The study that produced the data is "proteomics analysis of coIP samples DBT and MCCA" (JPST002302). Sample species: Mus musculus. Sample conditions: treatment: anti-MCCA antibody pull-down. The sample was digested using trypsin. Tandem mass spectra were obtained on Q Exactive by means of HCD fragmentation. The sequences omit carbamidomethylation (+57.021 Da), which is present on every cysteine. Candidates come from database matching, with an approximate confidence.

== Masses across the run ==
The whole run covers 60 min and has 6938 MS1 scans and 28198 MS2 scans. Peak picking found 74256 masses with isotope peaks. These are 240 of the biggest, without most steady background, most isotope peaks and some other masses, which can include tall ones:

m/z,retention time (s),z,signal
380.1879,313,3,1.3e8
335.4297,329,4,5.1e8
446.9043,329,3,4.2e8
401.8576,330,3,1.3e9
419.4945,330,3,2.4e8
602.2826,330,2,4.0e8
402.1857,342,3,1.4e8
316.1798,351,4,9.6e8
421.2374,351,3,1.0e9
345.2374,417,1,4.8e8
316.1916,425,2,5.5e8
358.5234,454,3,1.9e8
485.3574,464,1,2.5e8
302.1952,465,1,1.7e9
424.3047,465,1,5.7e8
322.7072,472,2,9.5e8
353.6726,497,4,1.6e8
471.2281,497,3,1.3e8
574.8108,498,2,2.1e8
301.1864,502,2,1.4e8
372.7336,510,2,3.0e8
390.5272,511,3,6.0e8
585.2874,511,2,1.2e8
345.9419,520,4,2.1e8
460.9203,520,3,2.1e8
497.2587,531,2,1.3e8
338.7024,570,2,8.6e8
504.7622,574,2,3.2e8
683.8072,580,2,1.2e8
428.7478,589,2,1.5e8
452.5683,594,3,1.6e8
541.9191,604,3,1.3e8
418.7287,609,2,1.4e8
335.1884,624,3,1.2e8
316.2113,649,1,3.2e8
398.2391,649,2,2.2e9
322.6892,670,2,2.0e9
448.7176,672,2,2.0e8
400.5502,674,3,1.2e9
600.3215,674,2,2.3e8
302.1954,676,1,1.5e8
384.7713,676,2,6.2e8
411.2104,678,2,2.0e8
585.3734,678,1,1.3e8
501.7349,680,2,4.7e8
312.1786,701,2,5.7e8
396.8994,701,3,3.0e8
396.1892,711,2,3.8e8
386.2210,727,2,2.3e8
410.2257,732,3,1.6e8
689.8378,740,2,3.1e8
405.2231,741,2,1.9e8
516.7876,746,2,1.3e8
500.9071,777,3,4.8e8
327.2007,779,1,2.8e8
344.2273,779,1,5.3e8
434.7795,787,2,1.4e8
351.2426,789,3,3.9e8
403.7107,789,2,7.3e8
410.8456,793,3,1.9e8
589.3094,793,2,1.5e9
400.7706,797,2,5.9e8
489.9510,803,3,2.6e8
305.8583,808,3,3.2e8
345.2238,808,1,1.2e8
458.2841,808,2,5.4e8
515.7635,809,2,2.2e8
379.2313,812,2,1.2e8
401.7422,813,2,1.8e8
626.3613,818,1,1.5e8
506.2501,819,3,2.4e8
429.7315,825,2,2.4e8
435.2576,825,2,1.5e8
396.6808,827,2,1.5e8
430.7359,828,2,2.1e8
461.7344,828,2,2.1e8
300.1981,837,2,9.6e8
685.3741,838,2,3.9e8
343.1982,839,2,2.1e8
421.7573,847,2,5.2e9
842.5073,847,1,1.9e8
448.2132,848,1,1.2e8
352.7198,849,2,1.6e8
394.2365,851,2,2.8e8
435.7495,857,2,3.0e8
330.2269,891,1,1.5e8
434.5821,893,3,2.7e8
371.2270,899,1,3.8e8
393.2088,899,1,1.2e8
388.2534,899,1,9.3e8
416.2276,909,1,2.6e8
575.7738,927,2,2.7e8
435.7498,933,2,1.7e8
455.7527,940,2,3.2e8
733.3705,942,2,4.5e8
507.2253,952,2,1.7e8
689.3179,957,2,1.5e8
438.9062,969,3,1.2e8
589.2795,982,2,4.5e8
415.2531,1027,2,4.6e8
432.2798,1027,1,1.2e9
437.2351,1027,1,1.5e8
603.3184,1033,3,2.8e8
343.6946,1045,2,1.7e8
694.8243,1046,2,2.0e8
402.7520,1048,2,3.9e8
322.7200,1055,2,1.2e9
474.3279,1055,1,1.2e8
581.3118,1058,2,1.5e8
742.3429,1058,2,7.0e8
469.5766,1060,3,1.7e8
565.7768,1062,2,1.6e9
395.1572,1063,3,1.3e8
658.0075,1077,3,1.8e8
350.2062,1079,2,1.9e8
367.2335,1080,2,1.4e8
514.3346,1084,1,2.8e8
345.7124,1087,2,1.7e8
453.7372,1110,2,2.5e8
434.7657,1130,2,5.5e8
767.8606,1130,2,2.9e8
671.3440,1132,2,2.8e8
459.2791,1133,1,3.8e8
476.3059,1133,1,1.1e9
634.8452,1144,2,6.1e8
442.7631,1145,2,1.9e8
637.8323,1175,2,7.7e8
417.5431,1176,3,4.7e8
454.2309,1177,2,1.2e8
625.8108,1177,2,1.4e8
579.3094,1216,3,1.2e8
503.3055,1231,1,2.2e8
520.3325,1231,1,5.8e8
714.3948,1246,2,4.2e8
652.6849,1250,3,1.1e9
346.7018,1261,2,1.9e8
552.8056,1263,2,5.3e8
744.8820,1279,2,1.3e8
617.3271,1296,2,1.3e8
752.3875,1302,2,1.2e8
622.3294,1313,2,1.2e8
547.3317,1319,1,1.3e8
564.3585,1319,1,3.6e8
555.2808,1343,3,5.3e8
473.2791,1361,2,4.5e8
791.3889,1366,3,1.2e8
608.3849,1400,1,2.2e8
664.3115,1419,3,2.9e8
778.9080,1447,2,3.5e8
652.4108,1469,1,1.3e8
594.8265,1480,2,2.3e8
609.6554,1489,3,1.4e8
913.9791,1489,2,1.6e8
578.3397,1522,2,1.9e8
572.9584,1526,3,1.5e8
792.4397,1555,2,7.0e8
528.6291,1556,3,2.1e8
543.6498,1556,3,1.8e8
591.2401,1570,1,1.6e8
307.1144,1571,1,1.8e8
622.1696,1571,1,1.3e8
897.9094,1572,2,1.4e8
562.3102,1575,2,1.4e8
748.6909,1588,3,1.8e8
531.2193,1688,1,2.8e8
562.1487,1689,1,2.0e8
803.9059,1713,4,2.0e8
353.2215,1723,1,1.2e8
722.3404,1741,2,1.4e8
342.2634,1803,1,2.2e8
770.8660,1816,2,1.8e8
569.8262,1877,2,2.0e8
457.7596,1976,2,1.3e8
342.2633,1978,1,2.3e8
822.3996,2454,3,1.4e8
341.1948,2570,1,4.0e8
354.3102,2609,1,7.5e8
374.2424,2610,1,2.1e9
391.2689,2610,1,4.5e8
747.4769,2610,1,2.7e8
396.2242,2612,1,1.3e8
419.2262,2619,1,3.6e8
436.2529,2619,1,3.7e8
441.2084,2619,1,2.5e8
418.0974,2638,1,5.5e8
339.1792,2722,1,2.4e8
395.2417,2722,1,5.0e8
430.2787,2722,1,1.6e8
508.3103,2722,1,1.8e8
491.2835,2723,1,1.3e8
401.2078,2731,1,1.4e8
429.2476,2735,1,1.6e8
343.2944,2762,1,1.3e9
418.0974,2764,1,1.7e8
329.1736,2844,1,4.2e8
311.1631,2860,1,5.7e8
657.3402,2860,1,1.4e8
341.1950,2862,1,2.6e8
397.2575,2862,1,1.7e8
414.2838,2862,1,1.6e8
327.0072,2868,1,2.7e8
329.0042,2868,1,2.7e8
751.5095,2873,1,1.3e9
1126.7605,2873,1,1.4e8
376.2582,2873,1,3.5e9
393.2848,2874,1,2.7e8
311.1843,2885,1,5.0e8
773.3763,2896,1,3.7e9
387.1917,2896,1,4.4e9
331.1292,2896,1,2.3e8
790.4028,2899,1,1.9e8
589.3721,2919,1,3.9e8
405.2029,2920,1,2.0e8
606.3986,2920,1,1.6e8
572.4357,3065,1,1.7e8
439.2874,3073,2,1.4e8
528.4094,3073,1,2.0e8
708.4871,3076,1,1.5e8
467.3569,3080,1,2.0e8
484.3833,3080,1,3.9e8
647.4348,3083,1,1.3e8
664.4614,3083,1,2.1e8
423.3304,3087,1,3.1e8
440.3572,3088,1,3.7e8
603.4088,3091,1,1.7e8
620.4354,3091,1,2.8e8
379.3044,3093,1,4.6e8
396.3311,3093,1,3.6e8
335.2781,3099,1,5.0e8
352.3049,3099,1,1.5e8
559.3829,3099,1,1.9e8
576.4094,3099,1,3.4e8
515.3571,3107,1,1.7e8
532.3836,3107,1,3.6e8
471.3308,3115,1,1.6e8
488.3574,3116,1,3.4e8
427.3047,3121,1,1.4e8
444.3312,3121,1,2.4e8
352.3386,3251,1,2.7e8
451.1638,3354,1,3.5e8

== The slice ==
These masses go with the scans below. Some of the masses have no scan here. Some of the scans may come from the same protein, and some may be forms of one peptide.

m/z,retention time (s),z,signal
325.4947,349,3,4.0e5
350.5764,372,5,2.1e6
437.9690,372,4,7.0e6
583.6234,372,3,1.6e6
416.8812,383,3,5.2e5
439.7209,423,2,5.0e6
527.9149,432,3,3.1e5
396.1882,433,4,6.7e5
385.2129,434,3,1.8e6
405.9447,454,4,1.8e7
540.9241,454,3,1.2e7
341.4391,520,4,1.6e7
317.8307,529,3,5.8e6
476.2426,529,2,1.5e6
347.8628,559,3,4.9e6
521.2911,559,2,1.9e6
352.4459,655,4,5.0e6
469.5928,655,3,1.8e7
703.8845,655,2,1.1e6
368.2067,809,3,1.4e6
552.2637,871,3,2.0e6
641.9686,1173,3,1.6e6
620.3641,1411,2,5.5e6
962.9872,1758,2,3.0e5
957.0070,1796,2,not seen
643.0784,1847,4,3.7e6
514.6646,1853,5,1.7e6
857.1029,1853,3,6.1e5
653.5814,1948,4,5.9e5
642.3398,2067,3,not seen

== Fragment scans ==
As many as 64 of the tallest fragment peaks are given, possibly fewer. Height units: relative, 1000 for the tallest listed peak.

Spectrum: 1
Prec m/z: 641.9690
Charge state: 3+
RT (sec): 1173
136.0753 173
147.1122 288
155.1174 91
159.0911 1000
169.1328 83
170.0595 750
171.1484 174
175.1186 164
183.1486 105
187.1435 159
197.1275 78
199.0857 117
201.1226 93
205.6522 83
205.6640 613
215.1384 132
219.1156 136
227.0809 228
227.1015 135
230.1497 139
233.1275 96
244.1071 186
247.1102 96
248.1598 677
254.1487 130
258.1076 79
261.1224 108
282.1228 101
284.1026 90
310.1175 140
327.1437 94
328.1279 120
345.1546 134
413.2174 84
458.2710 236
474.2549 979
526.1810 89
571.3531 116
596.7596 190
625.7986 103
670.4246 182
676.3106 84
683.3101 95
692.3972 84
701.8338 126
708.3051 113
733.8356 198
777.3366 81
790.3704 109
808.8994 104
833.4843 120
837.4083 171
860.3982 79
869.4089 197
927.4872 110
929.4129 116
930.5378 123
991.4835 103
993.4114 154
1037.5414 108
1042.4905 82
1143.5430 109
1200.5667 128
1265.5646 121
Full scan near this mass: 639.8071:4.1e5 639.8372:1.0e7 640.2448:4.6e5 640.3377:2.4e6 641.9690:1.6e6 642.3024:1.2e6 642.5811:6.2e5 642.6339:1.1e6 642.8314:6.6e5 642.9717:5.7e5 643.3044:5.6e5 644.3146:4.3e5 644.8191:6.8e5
Matches: {"WGTLTDCVVM[Oxidation]RDPQ[Deamidated]TK": "very high, 98%"}
What each peak is:
- 147.1122: y1
- 159.0911: W immonium
- 230.1497: y2-H2O
- 244.1071: b2
- 248.1598: y2
- 327.1437: b3-H2O
- 345.1546: b3
- 474.2549: y4
- 625.7986: y10^2
- 683.3101: y11^2
- 701.8338: y12-CH4SO^2
- 733.8356: y12^2
- 790.3704: y13^2
- 837.4083: y15-CH4SO^2
- 860.3982: y15-H2O^2
- 869.4089: y15^2
- 927.4872: y8-CH4SO
- 991.4835: y8

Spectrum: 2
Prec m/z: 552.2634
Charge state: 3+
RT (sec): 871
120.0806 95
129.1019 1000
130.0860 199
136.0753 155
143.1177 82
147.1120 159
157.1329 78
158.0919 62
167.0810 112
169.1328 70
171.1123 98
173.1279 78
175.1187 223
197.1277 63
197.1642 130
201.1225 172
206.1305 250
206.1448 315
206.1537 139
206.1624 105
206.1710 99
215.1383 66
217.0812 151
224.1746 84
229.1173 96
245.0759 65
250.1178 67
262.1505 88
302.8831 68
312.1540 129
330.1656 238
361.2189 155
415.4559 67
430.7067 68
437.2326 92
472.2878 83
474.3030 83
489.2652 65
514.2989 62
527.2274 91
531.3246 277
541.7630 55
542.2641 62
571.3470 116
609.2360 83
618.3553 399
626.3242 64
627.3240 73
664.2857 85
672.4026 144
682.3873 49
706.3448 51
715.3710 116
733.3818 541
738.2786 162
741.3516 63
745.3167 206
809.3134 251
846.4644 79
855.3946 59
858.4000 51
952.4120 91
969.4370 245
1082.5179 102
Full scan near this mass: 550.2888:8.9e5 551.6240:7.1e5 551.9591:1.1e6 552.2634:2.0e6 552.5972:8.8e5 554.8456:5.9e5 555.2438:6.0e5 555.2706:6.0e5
Matches: {"KM[Oxidation]M[Oxidation]ADEALDSGLVSR": "very high, 99%"}
What each peak is:
- 158.0919: y1-NH3
- 175.1187: y1
- 262.1505: y2
- 361.2189: y3
- 474.3030: y4
- 514.2989: y5-NH3
- 531.3246: y5
- 609.2360: b5
- 618.3553: y6
- 715.3710: y7-H2O
- 733.3818: y7
- 738.2786: b6
- 745.3167: b7-CH4SO
- 809.3134: b7
- 846.4644: y8
- 858.4000: b8-CH4SO

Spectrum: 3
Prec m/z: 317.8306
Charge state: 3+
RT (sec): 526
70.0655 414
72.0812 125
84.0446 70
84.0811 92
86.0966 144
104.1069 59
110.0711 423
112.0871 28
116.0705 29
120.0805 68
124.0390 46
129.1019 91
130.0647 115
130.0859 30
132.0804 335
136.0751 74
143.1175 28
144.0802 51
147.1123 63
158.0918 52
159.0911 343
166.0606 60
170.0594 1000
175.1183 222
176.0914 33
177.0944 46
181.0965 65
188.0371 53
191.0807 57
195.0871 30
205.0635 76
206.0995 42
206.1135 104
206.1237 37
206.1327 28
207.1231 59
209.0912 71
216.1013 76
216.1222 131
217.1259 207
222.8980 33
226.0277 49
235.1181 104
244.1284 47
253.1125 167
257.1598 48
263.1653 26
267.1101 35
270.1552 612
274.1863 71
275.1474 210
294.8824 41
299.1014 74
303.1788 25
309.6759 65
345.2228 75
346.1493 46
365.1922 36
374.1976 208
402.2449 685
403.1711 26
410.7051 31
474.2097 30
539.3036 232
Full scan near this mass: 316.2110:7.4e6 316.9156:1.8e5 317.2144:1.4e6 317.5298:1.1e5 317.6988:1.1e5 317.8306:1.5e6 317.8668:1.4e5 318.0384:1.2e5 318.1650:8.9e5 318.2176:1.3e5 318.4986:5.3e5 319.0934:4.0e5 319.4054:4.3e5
Matches: {"WEPHGAVR": "very high, 99%"}
What each peak is:
- 70.0655: P immonium
- 72.0812: V immonium
- 84.0446: E-H2O immonium
- 110.0711: H immonium
- 112.0871: R-NH3 immonium
- 158.0918: y1-NH3
- 159.0911: W immonium
- 175.1183: y1
- 195.0871: internal HG
- 207.1231: internal PH-CO
- 235.1181: internal PH
- 257.1598: y2-NH3
- 270.1552: y5^2
- 274.1863: y2
- 345.2228: y3
- 365.1922: internal HGAV
- 374.1976: y7-H2O^2
- 402.2449: y4
- 539.3036: y5

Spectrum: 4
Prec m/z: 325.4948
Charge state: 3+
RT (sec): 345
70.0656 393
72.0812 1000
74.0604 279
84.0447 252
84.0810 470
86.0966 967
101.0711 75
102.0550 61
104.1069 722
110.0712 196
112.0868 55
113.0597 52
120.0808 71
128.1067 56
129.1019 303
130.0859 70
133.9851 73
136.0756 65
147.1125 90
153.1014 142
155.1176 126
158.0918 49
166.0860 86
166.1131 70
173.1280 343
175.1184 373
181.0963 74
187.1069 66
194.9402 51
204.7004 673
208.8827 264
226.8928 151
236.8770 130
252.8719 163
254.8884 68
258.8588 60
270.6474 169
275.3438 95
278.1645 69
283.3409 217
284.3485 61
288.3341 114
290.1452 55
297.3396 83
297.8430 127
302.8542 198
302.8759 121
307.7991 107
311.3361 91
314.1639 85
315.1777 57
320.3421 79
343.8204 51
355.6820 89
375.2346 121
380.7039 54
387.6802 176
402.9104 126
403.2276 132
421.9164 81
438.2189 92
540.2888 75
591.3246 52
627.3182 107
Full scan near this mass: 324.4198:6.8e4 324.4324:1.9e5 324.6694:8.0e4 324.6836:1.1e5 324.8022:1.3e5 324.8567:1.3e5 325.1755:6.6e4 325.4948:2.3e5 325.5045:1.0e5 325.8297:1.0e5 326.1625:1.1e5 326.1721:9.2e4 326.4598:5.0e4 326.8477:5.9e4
Matches: {"TVM[Oxidation]SHLDR": "very high, 99%"}
What each peak is:
- 72.0812: V immonium
- 74.0604: a1
- 86.0966: L/I immonium
- 110.0712: H immonium
- 112.0868: R-NH3 immonium
- 158.0918: y1-NH3
- 173.1280: a2
- 175.1184: y1
- 270.6474: y4^2
- 290.1452: y2
- 314.1639: y5^2
- 355.6820: y6-CH4SO^2
- 387.6802: y6^2
- 403.2276: y3
- 540.2888: y4
- 627.3182: y5

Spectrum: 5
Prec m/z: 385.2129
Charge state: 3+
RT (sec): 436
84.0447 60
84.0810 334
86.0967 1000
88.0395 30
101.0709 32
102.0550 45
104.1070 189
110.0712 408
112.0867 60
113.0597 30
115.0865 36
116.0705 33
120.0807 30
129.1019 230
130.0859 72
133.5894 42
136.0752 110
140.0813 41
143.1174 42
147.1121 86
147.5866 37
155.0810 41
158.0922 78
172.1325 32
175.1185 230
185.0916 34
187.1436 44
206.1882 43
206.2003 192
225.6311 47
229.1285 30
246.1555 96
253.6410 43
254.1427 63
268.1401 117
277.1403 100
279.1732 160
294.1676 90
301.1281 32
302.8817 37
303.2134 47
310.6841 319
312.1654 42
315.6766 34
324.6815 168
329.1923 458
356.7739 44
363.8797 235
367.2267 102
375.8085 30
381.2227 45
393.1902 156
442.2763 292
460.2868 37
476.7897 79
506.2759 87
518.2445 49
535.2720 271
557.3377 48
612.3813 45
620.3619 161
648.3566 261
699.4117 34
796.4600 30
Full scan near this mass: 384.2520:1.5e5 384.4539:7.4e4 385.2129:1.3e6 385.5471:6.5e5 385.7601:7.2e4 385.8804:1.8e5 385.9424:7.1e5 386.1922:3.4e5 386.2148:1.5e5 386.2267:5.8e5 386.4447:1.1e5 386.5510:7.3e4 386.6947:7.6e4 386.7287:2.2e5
Matches: {"HRPSGLIM[Oxidation]AR": "very high, 99%"}
What each peak is:
- 86.0967: L/I immonium
- 110.0712: H immonium
- 112.0867: R-NH3 immonium
- 147.5866: b2^2
- 158.0922: y1-NH3
- 175.1185: y1
- 185.0916: internal PS
- 229.1285: y2-NH3
- 246.1555: y2
- 253.6410: y4^2
- 268.1401: b5^2
- 277.1403: b2-NH3
- 294.1676: b2
- 315.6766: b6-H2O^2
- 324.6815: b6^2
- 329.1923: y3-CH4SO
- 363.8797: precursor-CH4SO^3
- 381.2227: b7^2
- 393.1902: y3
- 442.2763: y4-CH4SO
- 506.2759: y4
- 518.2445: b5-NH3
- 535.2720: b5
- 612.3813: y6-CH4SO
- 620.3619: a6
- 648.3566: b6
- 699.4117: y7-CH4SO
- 796.4600: y8-CH4SO

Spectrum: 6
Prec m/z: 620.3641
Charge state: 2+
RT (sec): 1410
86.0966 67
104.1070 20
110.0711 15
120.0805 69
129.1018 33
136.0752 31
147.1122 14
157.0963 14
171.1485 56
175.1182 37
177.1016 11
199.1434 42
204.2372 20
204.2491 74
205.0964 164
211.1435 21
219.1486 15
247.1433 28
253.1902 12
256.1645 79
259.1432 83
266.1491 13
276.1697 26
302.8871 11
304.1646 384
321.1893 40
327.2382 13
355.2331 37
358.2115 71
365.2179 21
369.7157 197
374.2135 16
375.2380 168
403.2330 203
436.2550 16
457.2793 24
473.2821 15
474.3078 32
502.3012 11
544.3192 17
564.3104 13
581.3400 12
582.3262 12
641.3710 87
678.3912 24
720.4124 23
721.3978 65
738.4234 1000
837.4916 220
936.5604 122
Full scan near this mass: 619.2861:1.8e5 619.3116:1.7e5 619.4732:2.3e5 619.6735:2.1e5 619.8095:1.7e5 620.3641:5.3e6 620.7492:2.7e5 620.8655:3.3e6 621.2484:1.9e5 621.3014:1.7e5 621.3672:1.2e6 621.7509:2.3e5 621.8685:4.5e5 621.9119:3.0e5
Matches: {"FGVVVPPAVAGAR": "very high, 99%"}
What each peak is:
- 120.0805: F immonium
- 129.1018: internal GV-CO
- 157.0963: internal GV
- 171.1485: internal VV-CO
- 175.1182: y1
- 177.1016: a2
- 199.1434: internal VV
- 205.0964: b2
- 256.1645: internal GVV
- 266.1491: internal PPA
- 276.1697: a3
- 304.1646: b3
- 321.1893: y7^2
- 355.2331: internal GVVV
- 365.2179: internal VPPA
- 369.7157: y8^2
- 374.2135: y4
- 375.2380: a4
- 403.2330: b4
- 436.2550: internal PPAVA
- 473.2821: y5
- 474.3078: a5
- 502.3012: b5
- 544.3192: y6
- 581.3400: b6-H2O
- 641.3710: y7
- 678.3912: b7-H2O
- 721.3978: y8-NH3
- 738.4234: y8
- 837.4916: y9
- 936.5604: y10

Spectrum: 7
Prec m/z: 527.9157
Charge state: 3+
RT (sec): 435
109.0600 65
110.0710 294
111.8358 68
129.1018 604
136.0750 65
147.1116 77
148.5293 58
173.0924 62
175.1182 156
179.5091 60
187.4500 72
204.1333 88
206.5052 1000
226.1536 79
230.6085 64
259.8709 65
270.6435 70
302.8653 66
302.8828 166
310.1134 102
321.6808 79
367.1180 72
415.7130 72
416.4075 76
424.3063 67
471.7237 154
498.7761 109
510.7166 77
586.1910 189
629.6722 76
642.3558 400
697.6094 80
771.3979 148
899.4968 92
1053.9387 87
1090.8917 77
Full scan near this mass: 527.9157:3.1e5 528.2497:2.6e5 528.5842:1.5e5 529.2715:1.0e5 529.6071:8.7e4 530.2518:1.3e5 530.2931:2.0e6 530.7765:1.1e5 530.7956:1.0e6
Matches: {"M[Oxidation]EGHDPKEPEQLR": "high, 90%"}
What each peak is:
- 110.0710: H immonium
- 175.1182: y1
- 310.1134: internal GHD
- 321.6808: y5^2
- 498.7761: y8^2
- 586.1910: b5
- 642.3558: y5
- 771.3979: y6
- 899.4968: y7

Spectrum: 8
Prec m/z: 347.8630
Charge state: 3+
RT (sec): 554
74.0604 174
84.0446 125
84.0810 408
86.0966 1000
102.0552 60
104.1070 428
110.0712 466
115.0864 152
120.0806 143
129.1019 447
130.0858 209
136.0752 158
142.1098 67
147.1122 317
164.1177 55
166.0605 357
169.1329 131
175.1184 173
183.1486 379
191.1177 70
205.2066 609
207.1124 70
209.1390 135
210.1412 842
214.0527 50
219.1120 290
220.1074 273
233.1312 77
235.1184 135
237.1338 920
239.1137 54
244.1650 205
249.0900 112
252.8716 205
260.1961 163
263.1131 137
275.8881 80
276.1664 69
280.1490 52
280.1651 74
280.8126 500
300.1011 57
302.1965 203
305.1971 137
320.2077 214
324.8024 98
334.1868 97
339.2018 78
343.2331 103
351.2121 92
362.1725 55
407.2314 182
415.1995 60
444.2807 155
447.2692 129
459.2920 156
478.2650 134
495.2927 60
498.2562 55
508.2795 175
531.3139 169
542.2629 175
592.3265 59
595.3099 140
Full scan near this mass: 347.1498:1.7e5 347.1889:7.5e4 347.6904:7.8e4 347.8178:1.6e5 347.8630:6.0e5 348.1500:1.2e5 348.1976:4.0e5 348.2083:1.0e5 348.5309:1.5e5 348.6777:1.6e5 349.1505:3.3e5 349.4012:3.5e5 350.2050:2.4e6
Matches: {"VHPISTM[Oxidation]IK": "very high, 99%"}
What each peak is:
- 74.0604: y1^2
- 84.0810: K-NH3 immonium
- 86.0966: L/I immonium
- 110.0712: H immonium
- 129.1019: y1-H2O
- 130.0858: y1-NH3
- 147.1122: y1
- 209.1390: a2
- 237.1338: b2
- 260.1961: y2
- 334.1868: b3
- 343.2331: y3-CH4SO
- 362.1725: internal TM[Oxidation]I
- 407.2314: y3
- 444.2807: y4-CH4SO
- 447.2692: b4
- 508.2795: y4
- 531.3139: y5-CH4SO
- 595.3099: y5

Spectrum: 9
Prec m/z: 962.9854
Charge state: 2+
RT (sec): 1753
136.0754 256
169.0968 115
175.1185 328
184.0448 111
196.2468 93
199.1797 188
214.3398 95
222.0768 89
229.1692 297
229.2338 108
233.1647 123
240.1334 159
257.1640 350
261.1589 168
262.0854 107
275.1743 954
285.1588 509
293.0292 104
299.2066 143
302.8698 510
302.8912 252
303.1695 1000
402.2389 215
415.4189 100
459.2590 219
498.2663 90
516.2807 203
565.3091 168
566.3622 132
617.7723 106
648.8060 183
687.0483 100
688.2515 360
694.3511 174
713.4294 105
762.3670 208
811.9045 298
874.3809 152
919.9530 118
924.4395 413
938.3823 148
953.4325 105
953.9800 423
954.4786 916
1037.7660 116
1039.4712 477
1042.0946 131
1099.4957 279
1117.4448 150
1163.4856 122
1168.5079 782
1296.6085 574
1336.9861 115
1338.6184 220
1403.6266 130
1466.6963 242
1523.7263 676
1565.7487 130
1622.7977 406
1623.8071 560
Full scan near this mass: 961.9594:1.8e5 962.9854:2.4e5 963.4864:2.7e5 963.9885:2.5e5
Matches: {"[Acetyl]-IFVGGIKEDTEEYNLR": "moderate, 75%", "anything else": "very low, 25%"}
What each peak is:
- 136.0754: Y immonium
- 175.1185: y1
- 275.1743: a2
- 285.1588: b2-H2O
- 299.2066: internal GIK
- 303.1695: b2
- 402.2389: b3
- 459.2590: b4
- 498.2663: b5-H2O
- 516.2807: b5
- 565.3091: y4
- 648.8060: y10^2
- 694.3511: y5
- 762.3670: b13^2
- 811.9045: y14^2
- 924.4395: y7
- 953.9800: precursor-H2O^2
- 954.4786: precursor-NH3^2
- 1039.4712: y8
- 1168.5079: y9
- 1296.6085: y10
- 1523.7263: b13
- 1622.7977: y14
- 1623.8071: y14 M+1

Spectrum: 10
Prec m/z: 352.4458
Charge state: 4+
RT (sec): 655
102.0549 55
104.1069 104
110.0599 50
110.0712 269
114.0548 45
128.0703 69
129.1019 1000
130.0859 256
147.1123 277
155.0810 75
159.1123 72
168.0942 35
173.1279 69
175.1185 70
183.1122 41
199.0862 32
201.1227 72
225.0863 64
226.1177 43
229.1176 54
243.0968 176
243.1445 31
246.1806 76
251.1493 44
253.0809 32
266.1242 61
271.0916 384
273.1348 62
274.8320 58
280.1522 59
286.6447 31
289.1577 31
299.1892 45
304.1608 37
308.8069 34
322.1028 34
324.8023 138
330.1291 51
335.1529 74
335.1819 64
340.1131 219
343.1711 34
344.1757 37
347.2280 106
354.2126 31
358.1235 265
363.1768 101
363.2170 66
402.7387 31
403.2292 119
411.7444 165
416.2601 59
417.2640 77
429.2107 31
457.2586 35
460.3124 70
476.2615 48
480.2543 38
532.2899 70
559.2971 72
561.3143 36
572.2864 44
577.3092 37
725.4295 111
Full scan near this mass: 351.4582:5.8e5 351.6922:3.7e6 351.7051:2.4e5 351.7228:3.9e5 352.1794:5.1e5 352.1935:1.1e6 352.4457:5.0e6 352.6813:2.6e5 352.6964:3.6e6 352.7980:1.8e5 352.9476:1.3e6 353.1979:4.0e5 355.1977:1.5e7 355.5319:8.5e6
Matches: {"[Delta:H(2)C(2)]-EDSVKPGAHLTVK": "high, 85%", "anything else": "very low, 15%"}
What each peak is:
- 102.0549: E immonium
- 110.0712: H immonium
- 128.0703: a1
- 129.1019: y1-H2O
- 130.0859: y1-NH3
- 147.1123: y1
- 155.0810: internal PG
- 173.1279: internal TV-CO
- 183.1122: internal TV-H2O
- 201.1227: internal TV
- 226.1177: internal PGA
- 243.0968: a2
- 246.1806: y2
- 251.1493: internal HL
- 253.0809: b2-H2O
- 266.1242: internal GAH
- 271.0916: b2
- 274.8320: y8^3
- 299.1892: y5^2
- 330.1291: a3
- 340.1131: b3-H2O
- 347.2280: y3
- 354.2126: y7-H2O^2
- 358.1235: b3
- 363.1768: internal PGAH
- 363.2170: y7^2
- 402.7387: y8-H2O^2
- 403.2292: y8-NH3^2
- 411.7444: y8^2
- 460.3124: y4
- 476.2615: internal PGAHL
- 572.2864: b11-H2O^2
- 577.3092: internal PGAHLT
- 725.4295: y7

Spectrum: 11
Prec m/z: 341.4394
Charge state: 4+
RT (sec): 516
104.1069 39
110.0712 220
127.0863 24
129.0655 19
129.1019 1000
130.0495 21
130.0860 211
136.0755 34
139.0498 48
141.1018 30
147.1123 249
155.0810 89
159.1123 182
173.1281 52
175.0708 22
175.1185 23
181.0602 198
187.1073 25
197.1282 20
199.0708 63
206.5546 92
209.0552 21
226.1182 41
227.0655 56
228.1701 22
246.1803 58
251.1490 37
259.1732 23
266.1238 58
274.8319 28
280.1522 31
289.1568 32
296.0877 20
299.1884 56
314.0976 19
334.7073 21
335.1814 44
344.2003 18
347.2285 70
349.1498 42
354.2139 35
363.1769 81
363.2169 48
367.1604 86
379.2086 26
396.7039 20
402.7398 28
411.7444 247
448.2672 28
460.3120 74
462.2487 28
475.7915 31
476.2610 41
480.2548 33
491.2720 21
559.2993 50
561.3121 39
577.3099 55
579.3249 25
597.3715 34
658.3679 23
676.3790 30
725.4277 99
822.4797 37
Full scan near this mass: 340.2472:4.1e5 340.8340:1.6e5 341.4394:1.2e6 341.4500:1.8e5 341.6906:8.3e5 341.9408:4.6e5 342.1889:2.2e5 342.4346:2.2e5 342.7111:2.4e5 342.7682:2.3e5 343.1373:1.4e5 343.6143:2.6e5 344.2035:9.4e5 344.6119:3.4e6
Relative to scan 10, the neutral mass is about 44.03 Da lighter. Shared peaks include that scan's y2, y3, y4, y5^2, y7, y7^2, y8^2 and y8^3. Moved by the same mass: scan 10's b2 to 227.0655, b3 to 314.0976.
Matches: {"ED[Dehydrated]SVKPGAHLTVK": "low, 60%", "E[Dehydrated]DSVKPGAHLTVK": "very low, 20%", "anything else": "very low, 20%"}
What each peak is (best match):
- 110.0712: H immonium
- 129.1019: y1-H2O
- 130.0860: y1-NH3
- 147.1123: y1
- 199.0708: a2
- 209.0552: b2-H2O
- 226.1182: internal PGA
- 227.0655: b2
- 228.1701: y2-H2O
- 246.1803: y2
- 266.1238: internal GAH
- 274.8319: y8^3
- 296.0877: b3-H2O
- 299.1884: y5^2
- 314.0976: b3
- 334.7073: y6^2
- 347.2285: y3
- 354.2139: y7-H2O^2
- 363.1769: internal PGAH
- 363.2169: y7^2
- 379.2086: internal GAHL
- 402.7398: y8-H2O^2
- 411.7444: y8^2
- 460.3120: y4
- 475.7915: y9^2
- 476.2610: internal PGAHL
- 577.3099: internal PGAHLT
- 597.3715: y5
- 725.4277: y7
- 822.4797: y8

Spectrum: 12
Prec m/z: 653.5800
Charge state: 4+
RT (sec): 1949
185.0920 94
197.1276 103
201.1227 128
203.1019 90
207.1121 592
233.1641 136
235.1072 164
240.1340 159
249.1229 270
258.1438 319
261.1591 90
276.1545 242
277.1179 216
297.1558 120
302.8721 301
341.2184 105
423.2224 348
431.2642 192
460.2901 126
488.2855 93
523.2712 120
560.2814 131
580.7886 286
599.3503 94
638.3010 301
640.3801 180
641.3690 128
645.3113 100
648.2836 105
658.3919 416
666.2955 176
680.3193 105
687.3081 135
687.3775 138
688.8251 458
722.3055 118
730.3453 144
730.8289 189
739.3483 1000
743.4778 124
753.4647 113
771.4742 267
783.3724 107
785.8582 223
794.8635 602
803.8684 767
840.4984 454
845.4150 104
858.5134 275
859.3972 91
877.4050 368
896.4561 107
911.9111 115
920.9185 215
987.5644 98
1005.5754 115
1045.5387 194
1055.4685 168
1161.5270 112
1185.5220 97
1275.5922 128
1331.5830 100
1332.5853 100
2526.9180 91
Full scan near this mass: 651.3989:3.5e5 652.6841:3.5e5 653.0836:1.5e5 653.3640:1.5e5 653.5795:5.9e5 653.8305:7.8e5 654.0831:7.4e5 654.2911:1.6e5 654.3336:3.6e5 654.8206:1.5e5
Matches: {"[Acetyl]-KLFIGGLSFETTDDSLREHFEK": "high, 85%", "anything else": "very low, 15%"}
What each peak is:
- 185.0920: internal TT-H2O
- 201.1227: internal LS
- 203.1019: internal TT
- 207.1121: internal SF-CO
- 233.1641: internal LF-CO
- 235.1072: internal SF
- 249.1229: internal FE-CO
- 258.1438: y2-H2O
- 261.1591: internal LF
- 276.1545: y2
- 277.1179: internal FE
- 341.2184: internal IGGL
- 423.2224: y3
- 431.2642: b3
- 523.2712: y8^2
- 560.2814: y4
- 580.7886: y9^2
- 638.3010: y10^2
- 640.3801: b6-H2O
- 641.3690: b6-NH3
- 658.3919: b6
- 688.8251: y11^2
- 730.3453: y12-H2O^2
- 730.8289: y12-NH3^2
- 739.3483: y12^2
- 743.4778: a7
- 753.4647: b7-H2O
- 771.4742: b7
- 794.8635: y13-H2O^2
- 803.8684: y13^2
- 840.4984: b8-H2O
- 858.5134: b8
- 877.4050: y14^2
- 911.9111: y15-H2O^2
- 920.9185: y15^2
- 987.5644: b9-H2O
- 1005.5754: b9
- 1045.5387: y8
- 1275.5922: y10

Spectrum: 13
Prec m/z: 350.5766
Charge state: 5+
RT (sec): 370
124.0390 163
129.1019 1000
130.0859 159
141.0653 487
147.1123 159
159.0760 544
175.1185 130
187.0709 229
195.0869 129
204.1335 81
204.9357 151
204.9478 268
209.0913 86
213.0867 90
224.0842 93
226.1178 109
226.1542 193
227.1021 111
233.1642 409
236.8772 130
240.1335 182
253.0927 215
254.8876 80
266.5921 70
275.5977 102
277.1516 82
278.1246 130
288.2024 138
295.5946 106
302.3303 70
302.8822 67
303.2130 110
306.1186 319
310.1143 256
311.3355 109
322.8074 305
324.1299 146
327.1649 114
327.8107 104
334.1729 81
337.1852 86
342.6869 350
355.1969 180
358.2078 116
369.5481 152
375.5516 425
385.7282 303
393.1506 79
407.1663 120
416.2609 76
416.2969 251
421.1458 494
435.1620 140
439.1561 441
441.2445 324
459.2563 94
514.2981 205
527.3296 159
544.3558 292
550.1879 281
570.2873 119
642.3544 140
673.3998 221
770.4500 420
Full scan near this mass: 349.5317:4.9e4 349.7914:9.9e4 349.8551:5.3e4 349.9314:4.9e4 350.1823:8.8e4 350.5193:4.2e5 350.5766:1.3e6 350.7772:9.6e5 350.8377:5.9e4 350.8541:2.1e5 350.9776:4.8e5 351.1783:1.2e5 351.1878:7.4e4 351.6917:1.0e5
Matches: {"GEEGHDPKEPEQLRK": "very high, 99%"}
What each peak is:
- 129.1019: y1-H2O
- 130.0859: y1-NH3
- 147.1123: y1
- 159.0760: a2
- 187.0709: b2
- 303.2130: y2
- 306.1186: internal EGH-H2O
- 310.1143: internal GHD
- 324.1299: internal EGH
- 337.1852: internal PKE-H2O
- 355.1969: internal PKE
- 375.5516: y9^3
- 385.7282: y6^2
- 407.1663: internal GHDP
- 416.2969: y3
- 439.1561: internal EGHD
- 441.2445: y7-H2O^2
- 514.2981: y8^2
- 527.3296: y4-NH3
- 544.3558: y4
- 673.3998: y5
- 770.4500: y6

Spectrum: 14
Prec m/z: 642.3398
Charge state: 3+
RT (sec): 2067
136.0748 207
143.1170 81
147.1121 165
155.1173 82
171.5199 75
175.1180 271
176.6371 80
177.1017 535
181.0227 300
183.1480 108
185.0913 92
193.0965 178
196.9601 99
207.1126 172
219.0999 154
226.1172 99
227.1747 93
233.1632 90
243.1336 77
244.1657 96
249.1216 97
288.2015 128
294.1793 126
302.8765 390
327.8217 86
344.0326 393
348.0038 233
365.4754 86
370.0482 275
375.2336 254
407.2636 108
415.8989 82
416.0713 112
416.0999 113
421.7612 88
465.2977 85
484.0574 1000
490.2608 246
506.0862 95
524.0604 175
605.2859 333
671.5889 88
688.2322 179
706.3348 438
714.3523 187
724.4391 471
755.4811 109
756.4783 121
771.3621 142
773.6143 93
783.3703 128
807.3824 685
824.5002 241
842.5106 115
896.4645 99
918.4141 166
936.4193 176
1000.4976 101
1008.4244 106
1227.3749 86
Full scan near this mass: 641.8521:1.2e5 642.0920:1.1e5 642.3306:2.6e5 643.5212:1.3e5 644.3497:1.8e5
Matches: {"[Delta:H(2)C(2)]-KLFIGGLSFETTDDSLR": "high, 90%"}
What each peak is:
- 155.1173: b1
- 175.1180: y1
- 288.2015: y2
- 375.2336: y3
- 421.7612: b8^2
- 490.2608: y4
- 605.2859: y5
- 706.3348: y6
- 755.4811: b7
- 807.3824: y7
- 824.5002: b8-H2O
- 842.5106: b8
- 918.4141: y8-H2O
- 936.4193: y8

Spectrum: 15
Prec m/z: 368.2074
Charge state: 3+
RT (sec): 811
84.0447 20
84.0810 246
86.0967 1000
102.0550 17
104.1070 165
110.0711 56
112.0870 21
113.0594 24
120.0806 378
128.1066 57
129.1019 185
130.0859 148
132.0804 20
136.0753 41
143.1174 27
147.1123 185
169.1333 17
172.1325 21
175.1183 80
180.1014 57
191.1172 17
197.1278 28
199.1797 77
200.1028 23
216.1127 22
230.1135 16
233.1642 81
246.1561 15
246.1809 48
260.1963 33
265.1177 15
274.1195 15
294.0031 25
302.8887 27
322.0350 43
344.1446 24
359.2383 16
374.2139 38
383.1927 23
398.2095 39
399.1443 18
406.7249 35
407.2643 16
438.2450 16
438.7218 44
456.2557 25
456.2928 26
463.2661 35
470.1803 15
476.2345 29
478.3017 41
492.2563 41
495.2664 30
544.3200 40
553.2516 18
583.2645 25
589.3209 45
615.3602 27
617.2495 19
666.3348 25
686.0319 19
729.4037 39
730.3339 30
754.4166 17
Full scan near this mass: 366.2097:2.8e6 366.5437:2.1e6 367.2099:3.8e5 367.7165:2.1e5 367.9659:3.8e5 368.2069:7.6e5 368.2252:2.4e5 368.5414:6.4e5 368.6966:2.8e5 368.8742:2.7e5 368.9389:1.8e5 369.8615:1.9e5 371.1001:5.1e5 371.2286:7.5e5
Matches: {"LLM[Oxidation]NHAFIK": "very high, 99%"}
What each peak is:
- 84.0810: K-NH3 immonium
- 86.0967: L/I immonium
- 110.0711: H immonium
- 120.0806: F immonium
- 129.1019: y1-H2O
- 130.0859: y1-NH3
- 147.1123: y1
- 199.1797: a2
- 260.1963: y2
- 374.2139: b3
- 399.1443: internal M[Oxidation]NH
- 406.7249: y7-CH4SO^2
- 407.2643: y3
- 438.7218: y7^2
- 463.2661: y8-CH4SO^2
- 470.1803: internal M[Oxidation]NHA
- 478.3017: y4
- 495.2664: y8^2
- 615.3602: y5
- 729.4037: y6

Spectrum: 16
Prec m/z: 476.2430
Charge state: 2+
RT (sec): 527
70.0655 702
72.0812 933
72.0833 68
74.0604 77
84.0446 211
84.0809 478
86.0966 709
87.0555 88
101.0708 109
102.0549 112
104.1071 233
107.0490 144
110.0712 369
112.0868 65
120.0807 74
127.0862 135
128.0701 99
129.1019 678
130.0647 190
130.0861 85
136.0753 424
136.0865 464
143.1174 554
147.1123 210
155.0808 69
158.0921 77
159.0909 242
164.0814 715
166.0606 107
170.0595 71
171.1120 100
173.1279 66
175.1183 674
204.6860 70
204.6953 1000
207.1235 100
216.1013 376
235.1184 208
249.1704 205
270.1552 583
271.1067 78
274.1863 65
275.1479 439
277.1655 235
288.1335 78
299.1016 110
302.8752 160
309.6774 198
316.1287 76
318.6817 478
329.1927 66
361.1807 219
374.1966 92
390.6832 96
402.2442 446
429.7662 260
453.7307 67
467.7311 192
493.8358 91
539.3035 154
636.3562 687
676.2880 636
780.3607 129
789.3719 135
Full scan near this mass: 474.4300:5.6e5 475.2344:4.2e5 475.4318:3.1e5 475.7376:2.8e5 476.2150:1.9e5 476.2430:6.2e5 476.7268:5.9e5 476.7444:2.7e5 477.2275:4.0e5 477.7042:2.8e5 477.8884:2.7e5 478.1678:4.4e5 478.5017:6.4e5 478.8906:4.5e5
The same neutral mass as scan 3, at another charge and at about the same time. Recurring here: that scan's y1, y2, y4, y5 and y5^2.
Matches: {"WEPHGAVR": "high, 95%"}
What each peak is:
- 70.0655: P immonium
- 72.0812: V immonium
- 84.0446: E-H2O immonium
- 102.0549: E immonium
- 110.0712: H immonium
- 112.0868: R-NH3 immonium
- 158.0921: y1-NH3
- 159.0909: W immonium
- 175.1183: y1
- 270.1552: y5^2
- 274.1863: y2
- 288.1335: a2
- 316.1287: b2
- 318.6817: y6^2
- 374.1966: y7-H2O^2
- 402.2442: y4
- 467.7311: precursor-NH3^2
- 539.3035: y5
- 636.3562: y6

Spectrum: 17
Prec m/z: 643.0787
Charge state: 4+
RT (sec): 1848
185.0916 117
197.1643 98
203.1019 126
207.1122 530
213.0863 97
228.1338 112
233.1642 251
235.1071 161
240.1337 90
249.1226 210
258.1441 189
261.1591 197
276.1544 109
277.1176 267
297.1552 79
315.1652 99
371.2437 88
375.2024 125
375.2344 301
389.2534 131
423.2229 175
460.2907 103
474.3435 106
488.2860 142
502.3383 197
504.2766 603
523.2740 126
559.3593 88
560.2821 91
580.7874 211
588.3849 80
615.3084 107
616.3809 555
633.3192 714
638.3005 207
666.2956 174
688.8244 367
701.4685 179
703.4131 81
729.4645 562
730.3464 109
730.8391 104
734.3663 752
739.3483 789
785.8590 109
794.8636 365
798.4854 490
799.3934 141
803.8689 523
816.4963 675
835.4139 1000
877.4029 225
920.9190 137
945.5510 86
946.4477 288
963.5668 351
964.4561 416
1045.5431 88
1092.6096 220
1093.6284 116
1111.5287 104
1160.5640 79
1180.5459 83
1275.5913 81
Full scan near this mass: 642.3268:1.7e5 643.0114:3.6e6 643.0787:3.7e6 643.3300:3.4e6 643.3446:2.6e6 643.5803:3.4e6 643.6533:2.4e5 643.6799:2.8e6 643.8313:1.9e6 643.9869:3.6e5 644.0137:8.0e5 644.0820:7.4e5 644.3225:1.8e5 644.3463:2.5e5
Against scan 12, the neutral mass is about 42.01 Da lighter. The peaks in common include scan 12's y9^2, y10, y10^2, y11^2, y12^2, y13^2, y14^2 and y15^2. Moved by the same mass: that scan's b3 to 389.2534, b6 to 616.3809, b7 to 729.4645, b8 to 816.4963, b9 to 963.5668.
Matches: {"KLFIGGLSFETTDDSLREHFEK": "very high, 99%"}
What each peak is:
- 185.0916: internal TT-H2O
- 203.1019: internal TT
- 207.1122: internal SF-CO
- 228.1338: internal IGG
- 233.1642: internal LF-CO
- 235.1071: internal SF
- 249.1226: internal FE-CO
- 258.1441: y2-H2O
- 261.1591: internal LF
- 276.1544: y2
- 277.1176: internal FE
- 315.1652: internal GGLS
- 371.2437: b3-H2O
- 375.2024: internal FIGG
- 389.2534: b3
- 423.2229: y3
- 474.3435: a4
- 502.3383: b4
- 523.2740: y8^2
- 559.3593: b5
- 560.2821: y4
- 580.7874: y9^2
- 588.3849: a6
- 616.3809: b6
- 638.3005: y10^2
- 688.8244: y11^2
- 701.4685: a7
- 729.4645: b7
- 730.3464: y12-H2O^2
- 730.8391: y12-NH3^2
- 739.3483: y12^2
- 794.8636: y13-H2O^2
- 798.4854: b8-H2O
- 803.8689: y13^2
- 816.4963: b8
- 877.4029: y14^2
- 920.9190: y15^2
- 945.5510: b9-H2O
- 963.5668: b9
- 1045.5431: y8
- 1092.6096: b10
- 1160.5640: y9
- 1275.5913: y10

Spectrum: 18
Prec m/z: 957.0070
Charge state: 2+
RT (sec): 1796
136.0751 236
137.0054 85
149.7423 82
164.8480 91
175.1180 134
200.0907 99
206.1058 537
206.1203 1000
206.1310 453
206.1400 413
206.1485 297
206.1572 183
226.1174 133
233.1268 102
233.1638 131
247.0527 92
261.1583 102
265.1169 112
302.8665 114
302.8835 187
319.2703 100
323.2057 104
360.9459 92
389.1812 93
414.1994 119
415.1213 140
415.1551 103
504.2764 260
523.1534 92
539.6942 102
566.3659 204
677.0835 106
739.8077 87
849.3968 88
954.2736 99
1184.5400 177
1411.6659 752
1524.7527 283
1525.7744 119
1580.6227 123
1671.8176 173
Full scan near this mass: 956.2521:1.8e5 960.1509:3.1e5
Matches: {"KLFIGGLSFETTDESLR": "moderate, 75%", "KLFIGGLSFETTDD[Methyl]SLR": "very low, 10%"}
What each peak is (best match):
- 175.1180: y1
- 504.2764: y4
- 1184.5400: y10
- 1411.6659: y13
- 1524.7527: y14
- 1671.8176: y15

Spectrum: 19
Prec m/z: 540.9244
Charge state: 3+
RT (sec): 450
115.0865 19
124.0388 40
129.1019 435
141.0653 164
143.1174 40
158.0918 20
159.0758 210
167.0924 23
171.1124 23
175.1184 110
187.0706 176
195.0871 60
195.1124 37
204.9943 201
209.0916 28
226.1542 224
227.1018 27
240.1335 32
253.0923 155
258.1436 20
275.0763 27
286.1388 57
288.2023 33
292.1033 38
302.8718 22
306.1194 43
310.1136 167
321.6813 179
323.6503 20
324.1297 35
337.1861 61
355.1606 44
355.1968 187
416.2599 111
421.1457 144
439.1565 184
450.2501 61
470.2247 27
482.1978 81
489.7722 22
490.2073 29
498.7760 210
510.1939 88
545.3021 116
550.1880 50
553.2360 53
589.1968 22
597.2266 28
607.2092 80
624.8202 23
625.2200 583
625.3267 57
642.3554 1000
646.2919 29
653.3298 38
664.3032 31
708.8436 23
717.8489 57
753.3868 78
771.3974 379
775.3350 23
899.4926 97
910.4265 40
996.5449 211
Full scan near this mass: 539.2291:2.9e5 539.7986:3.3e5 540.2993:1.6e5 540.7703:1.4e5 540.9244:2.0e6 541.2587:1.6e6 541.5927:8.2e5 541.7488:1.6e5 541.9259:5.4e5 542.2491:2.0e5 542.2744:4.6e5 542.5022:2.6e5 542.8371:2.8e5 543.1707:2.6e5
Relative to scan 13, this peptide measures about 128.10 Da lighter. The peaks in common include that scan's b2. Shifted by that mass: scan 13's y2 to 175.1184 (y1 here), y3 to 288.2023 (y2 here), y4 to 416.2599 (y3 here), y5 to 545.3021 (y4 here), y6 to 642.3554 (y5 here).
Matches: {"GEEGHDPKEPEQLR": "very high, 99%"}
What each peak is:
- 158.0918: y1-NH3
- 159.0758: a2
- 167.0924: internal GH-CO
- 175.1184: y1
- 187.0706: b2
- 195.0871: internal GH
- 209.0916: internal EP-H2O
- 226.1542: internal PK
- 227.1018: internal EP
- 240.1335: internal KE-H2O
- 253.0923: internal HD
- 258.1436: internal KE
- 288.2023: y2
- 306.1194: internal EGH-H2O
- 310.1136: internal GHD
- 321.6813: y5^2
- 324.1297: internal EGH
- 337.1861: internal PKE-H2O
- 355.1606: internal PEQ
- 355.1968: internal PKE
- 416.2599: y3
- 439.1565: internal EGHD
- 450.2501: y7^2
- 470.2247: internal DPKE
- 482.1978: a5
- 489.7722: y8-H2O^2
- 490.2073: b9^2
- 498.7760: y8^2
- 510.1939: b5
- 545.3021: y4
- 597.2266: a6
- 607.2092: b6-H2O
- 624.8202: y10^2
- 625.2200: b6
- 625.3267: y5-NH3
- 642.3554: y5
- 653.3298: y11^2
- 708.8436: y12-H2O^2
- 717.8489: y12^2
- 753.3868: y6-H2O
- 771.3974: y6
- 899.4926: y7
- 996.5449: y8

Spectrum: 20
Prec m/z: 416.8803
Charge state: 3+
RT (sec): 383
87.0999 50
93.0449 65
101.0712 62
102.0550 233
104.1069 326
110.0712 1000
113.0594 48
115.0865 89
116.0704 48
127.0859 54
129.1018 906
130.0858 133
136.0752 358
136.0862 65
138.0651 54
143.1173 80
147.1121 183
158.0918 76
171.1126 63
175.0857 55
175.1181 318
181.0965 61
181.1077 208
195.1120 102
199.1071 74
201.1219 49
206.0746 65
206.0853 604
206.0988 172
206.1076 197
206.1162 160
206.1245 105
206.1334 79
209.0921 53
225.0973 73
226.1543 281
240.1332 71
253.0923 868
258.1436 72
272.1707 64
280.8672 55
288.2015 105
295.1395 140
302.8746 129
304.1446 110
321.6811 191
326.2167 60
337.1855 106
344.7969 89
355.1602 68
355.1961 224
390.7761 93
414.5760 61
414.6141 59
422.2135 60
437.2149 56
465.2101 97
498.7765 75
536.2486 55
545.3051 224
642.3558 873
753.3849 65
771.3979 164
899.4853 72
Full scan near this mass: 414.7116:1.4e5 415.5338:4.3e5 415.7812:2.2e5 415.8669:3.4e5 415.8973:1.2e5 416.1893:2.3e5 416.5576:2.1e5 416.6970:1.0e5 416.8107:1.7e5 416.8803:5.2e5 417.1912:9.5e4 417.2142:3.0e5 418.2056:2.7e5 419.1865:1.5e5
Against scan 19, this peptide measures about 372.13 Da lighter. Shared peaks include scan 19's y1, y2, y4, y5, y5^2, y6, y7 and y8^2. Moved by the same mass, divided by the ion's charge: scan 19's b6 to 253.0923 (b2 here), b9^2 to 304.1446 (b5^2 here).
Matches: {"HDPKEPEQLR": "very high, 99%"}
What each peak is:
- 101.0712: Q immonium
- 102.0550: E immonium
- 110.0712: H immonium
- 158.0918: y1-NH3
- 175.1181: y1
- 225.0973: a2
- 226.1543: internal PK
- 240.1332: internal KE-H2O
- 253.0923: b2
- 258.1436: internal KE
- 288.2015: y2
- 295.1395: b5-H2O^2
- 304.1446: b5^2
- 321.6811: y5^2
- 337.1855: internal PKE-H2O
- 355.1602: internal PEQ
- 355.1961: internal PKE
- 498.7765: y8^2
- 545.3051: y4
- 642.3558: y5
- 753.3849: y6-H2O
- 771.3979: y6
- 899.4853: y7

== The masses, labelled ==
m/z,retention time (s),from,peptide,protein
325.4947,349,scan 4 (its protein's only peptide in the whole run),TVM[Oxidation]SHLDR,Pter (rests on one peptide)
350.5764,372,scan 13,GEEGHDPKEPEQLRK,Hnrnpa3
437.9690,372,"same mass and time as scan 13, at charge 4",GEEGHDPKEPEQLRK,Hnrnpa3
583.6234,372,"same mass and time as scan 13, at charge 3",GEEGHDPKEPEQLRK,Hnrnpa3
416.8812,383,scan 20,HDPKEPEQLR,Hnrnpa3
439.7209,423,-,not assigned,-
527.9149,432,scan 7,M[Oxidation]EGHDPKEPEQLR,a variant or close relative of Hnrnpa3
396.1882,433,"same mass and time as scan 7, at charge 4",M[Oxidation]EGHDPKEPEQLR,a variant or close relative of Hnrnpa3
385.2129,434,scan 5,HRPSGLIM[Oxidation]AR,Map2k2
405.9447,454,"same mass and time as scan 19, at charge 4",GEEGHDPKEPEQLR,Hnrnpa3
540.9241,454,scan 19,GEEGHDPKEPEQLR,Hnrnpa3
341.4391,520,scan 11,ED[Dehydrated]SVKPGAHLTVK (site uncertain),Hnrnpa3
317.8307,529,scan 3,WEPHGAVR,Epm2a
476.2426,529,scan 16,WEPHGAVR,Epm2a
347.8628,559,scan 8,VHPISTM[Oxidation]IK,Ldha
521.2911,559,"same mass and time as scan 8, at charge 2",VHPISTM[Oxidation]IK,Ldha
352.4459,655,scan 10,[Delta:H(2)C(2)]-EDSVKPGAHLTVK,Hnrnpa3
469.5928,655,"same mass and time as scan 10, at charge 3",[Delta:H(2)C(2)]-EDSVKPGAHLTVK,Hnrnpa3
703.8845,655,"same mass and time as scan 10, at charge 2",[Delta:H(2)C(2)]-EDSVKPGAHLTVK,Hnrnpa3
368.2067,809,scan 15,LLM[Oxidation]NHAFIK,Map2k2
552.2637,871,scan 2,KM[Oxidation]M[Oxidation]ADEALDSGLVSR,Ech1
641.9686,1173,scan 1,WGTLTDCVVM[Oxidation]RDPQ[Deamidated]TK,Hnrnpa3
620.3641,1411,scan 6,FGVVVPPAVAGAR,Epm2a
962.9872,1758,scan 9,[Acetyl]-IFVGGIKEDTEEYNLR (uncertain),"Hnrnpa3, if the peptide is right"
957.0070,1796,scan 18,KLFIGGLSFETTDESLR (uncertain),"Hnrnpa1, if the peptide is right"
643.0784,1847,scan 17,KLFIGGLSFETTDDSLREHFEK,Hnrnpa3
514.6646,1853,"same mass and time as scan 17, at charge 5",KLFIGGLSFETTDDSLREHFEK,Hnrnpa3
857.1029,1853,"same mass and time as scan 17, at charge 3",KLFIGGLSFETTDDSLREHFEK,Hnrnpa3
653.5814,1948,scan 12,[Acetyl]-KLFIGGLSFETTDDSLREHFEK,Hnrnpa3
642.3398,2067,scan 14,[Delta:H(2)C(2)]-KLFIGGLSFETTDDSLR,Hnrnpa3

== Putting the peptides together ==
- Scans 1, 7, 10, 11, 12, 13, 14, 17, 19 and 20: 8 peptides of Heterogeneous nuclear ribonucleoprotein A3 (Hnrnpa3, Q8BG05) or of its close relatives. Scan 9 may belong here too.
- Scans 3, 6 and 16: 2 peptides of Laforin (Epm2a, Q9WUA5). These scans cover residues 5-17 and 32-39 of its 330 residues.
- Scans 5 and 15: 2 peptides of Dual specificity mitogen-activated protein kinase kinase 2 (Map2k2, Q63932). These scans cover residues 91-100 and 363-371 of its 401 residues.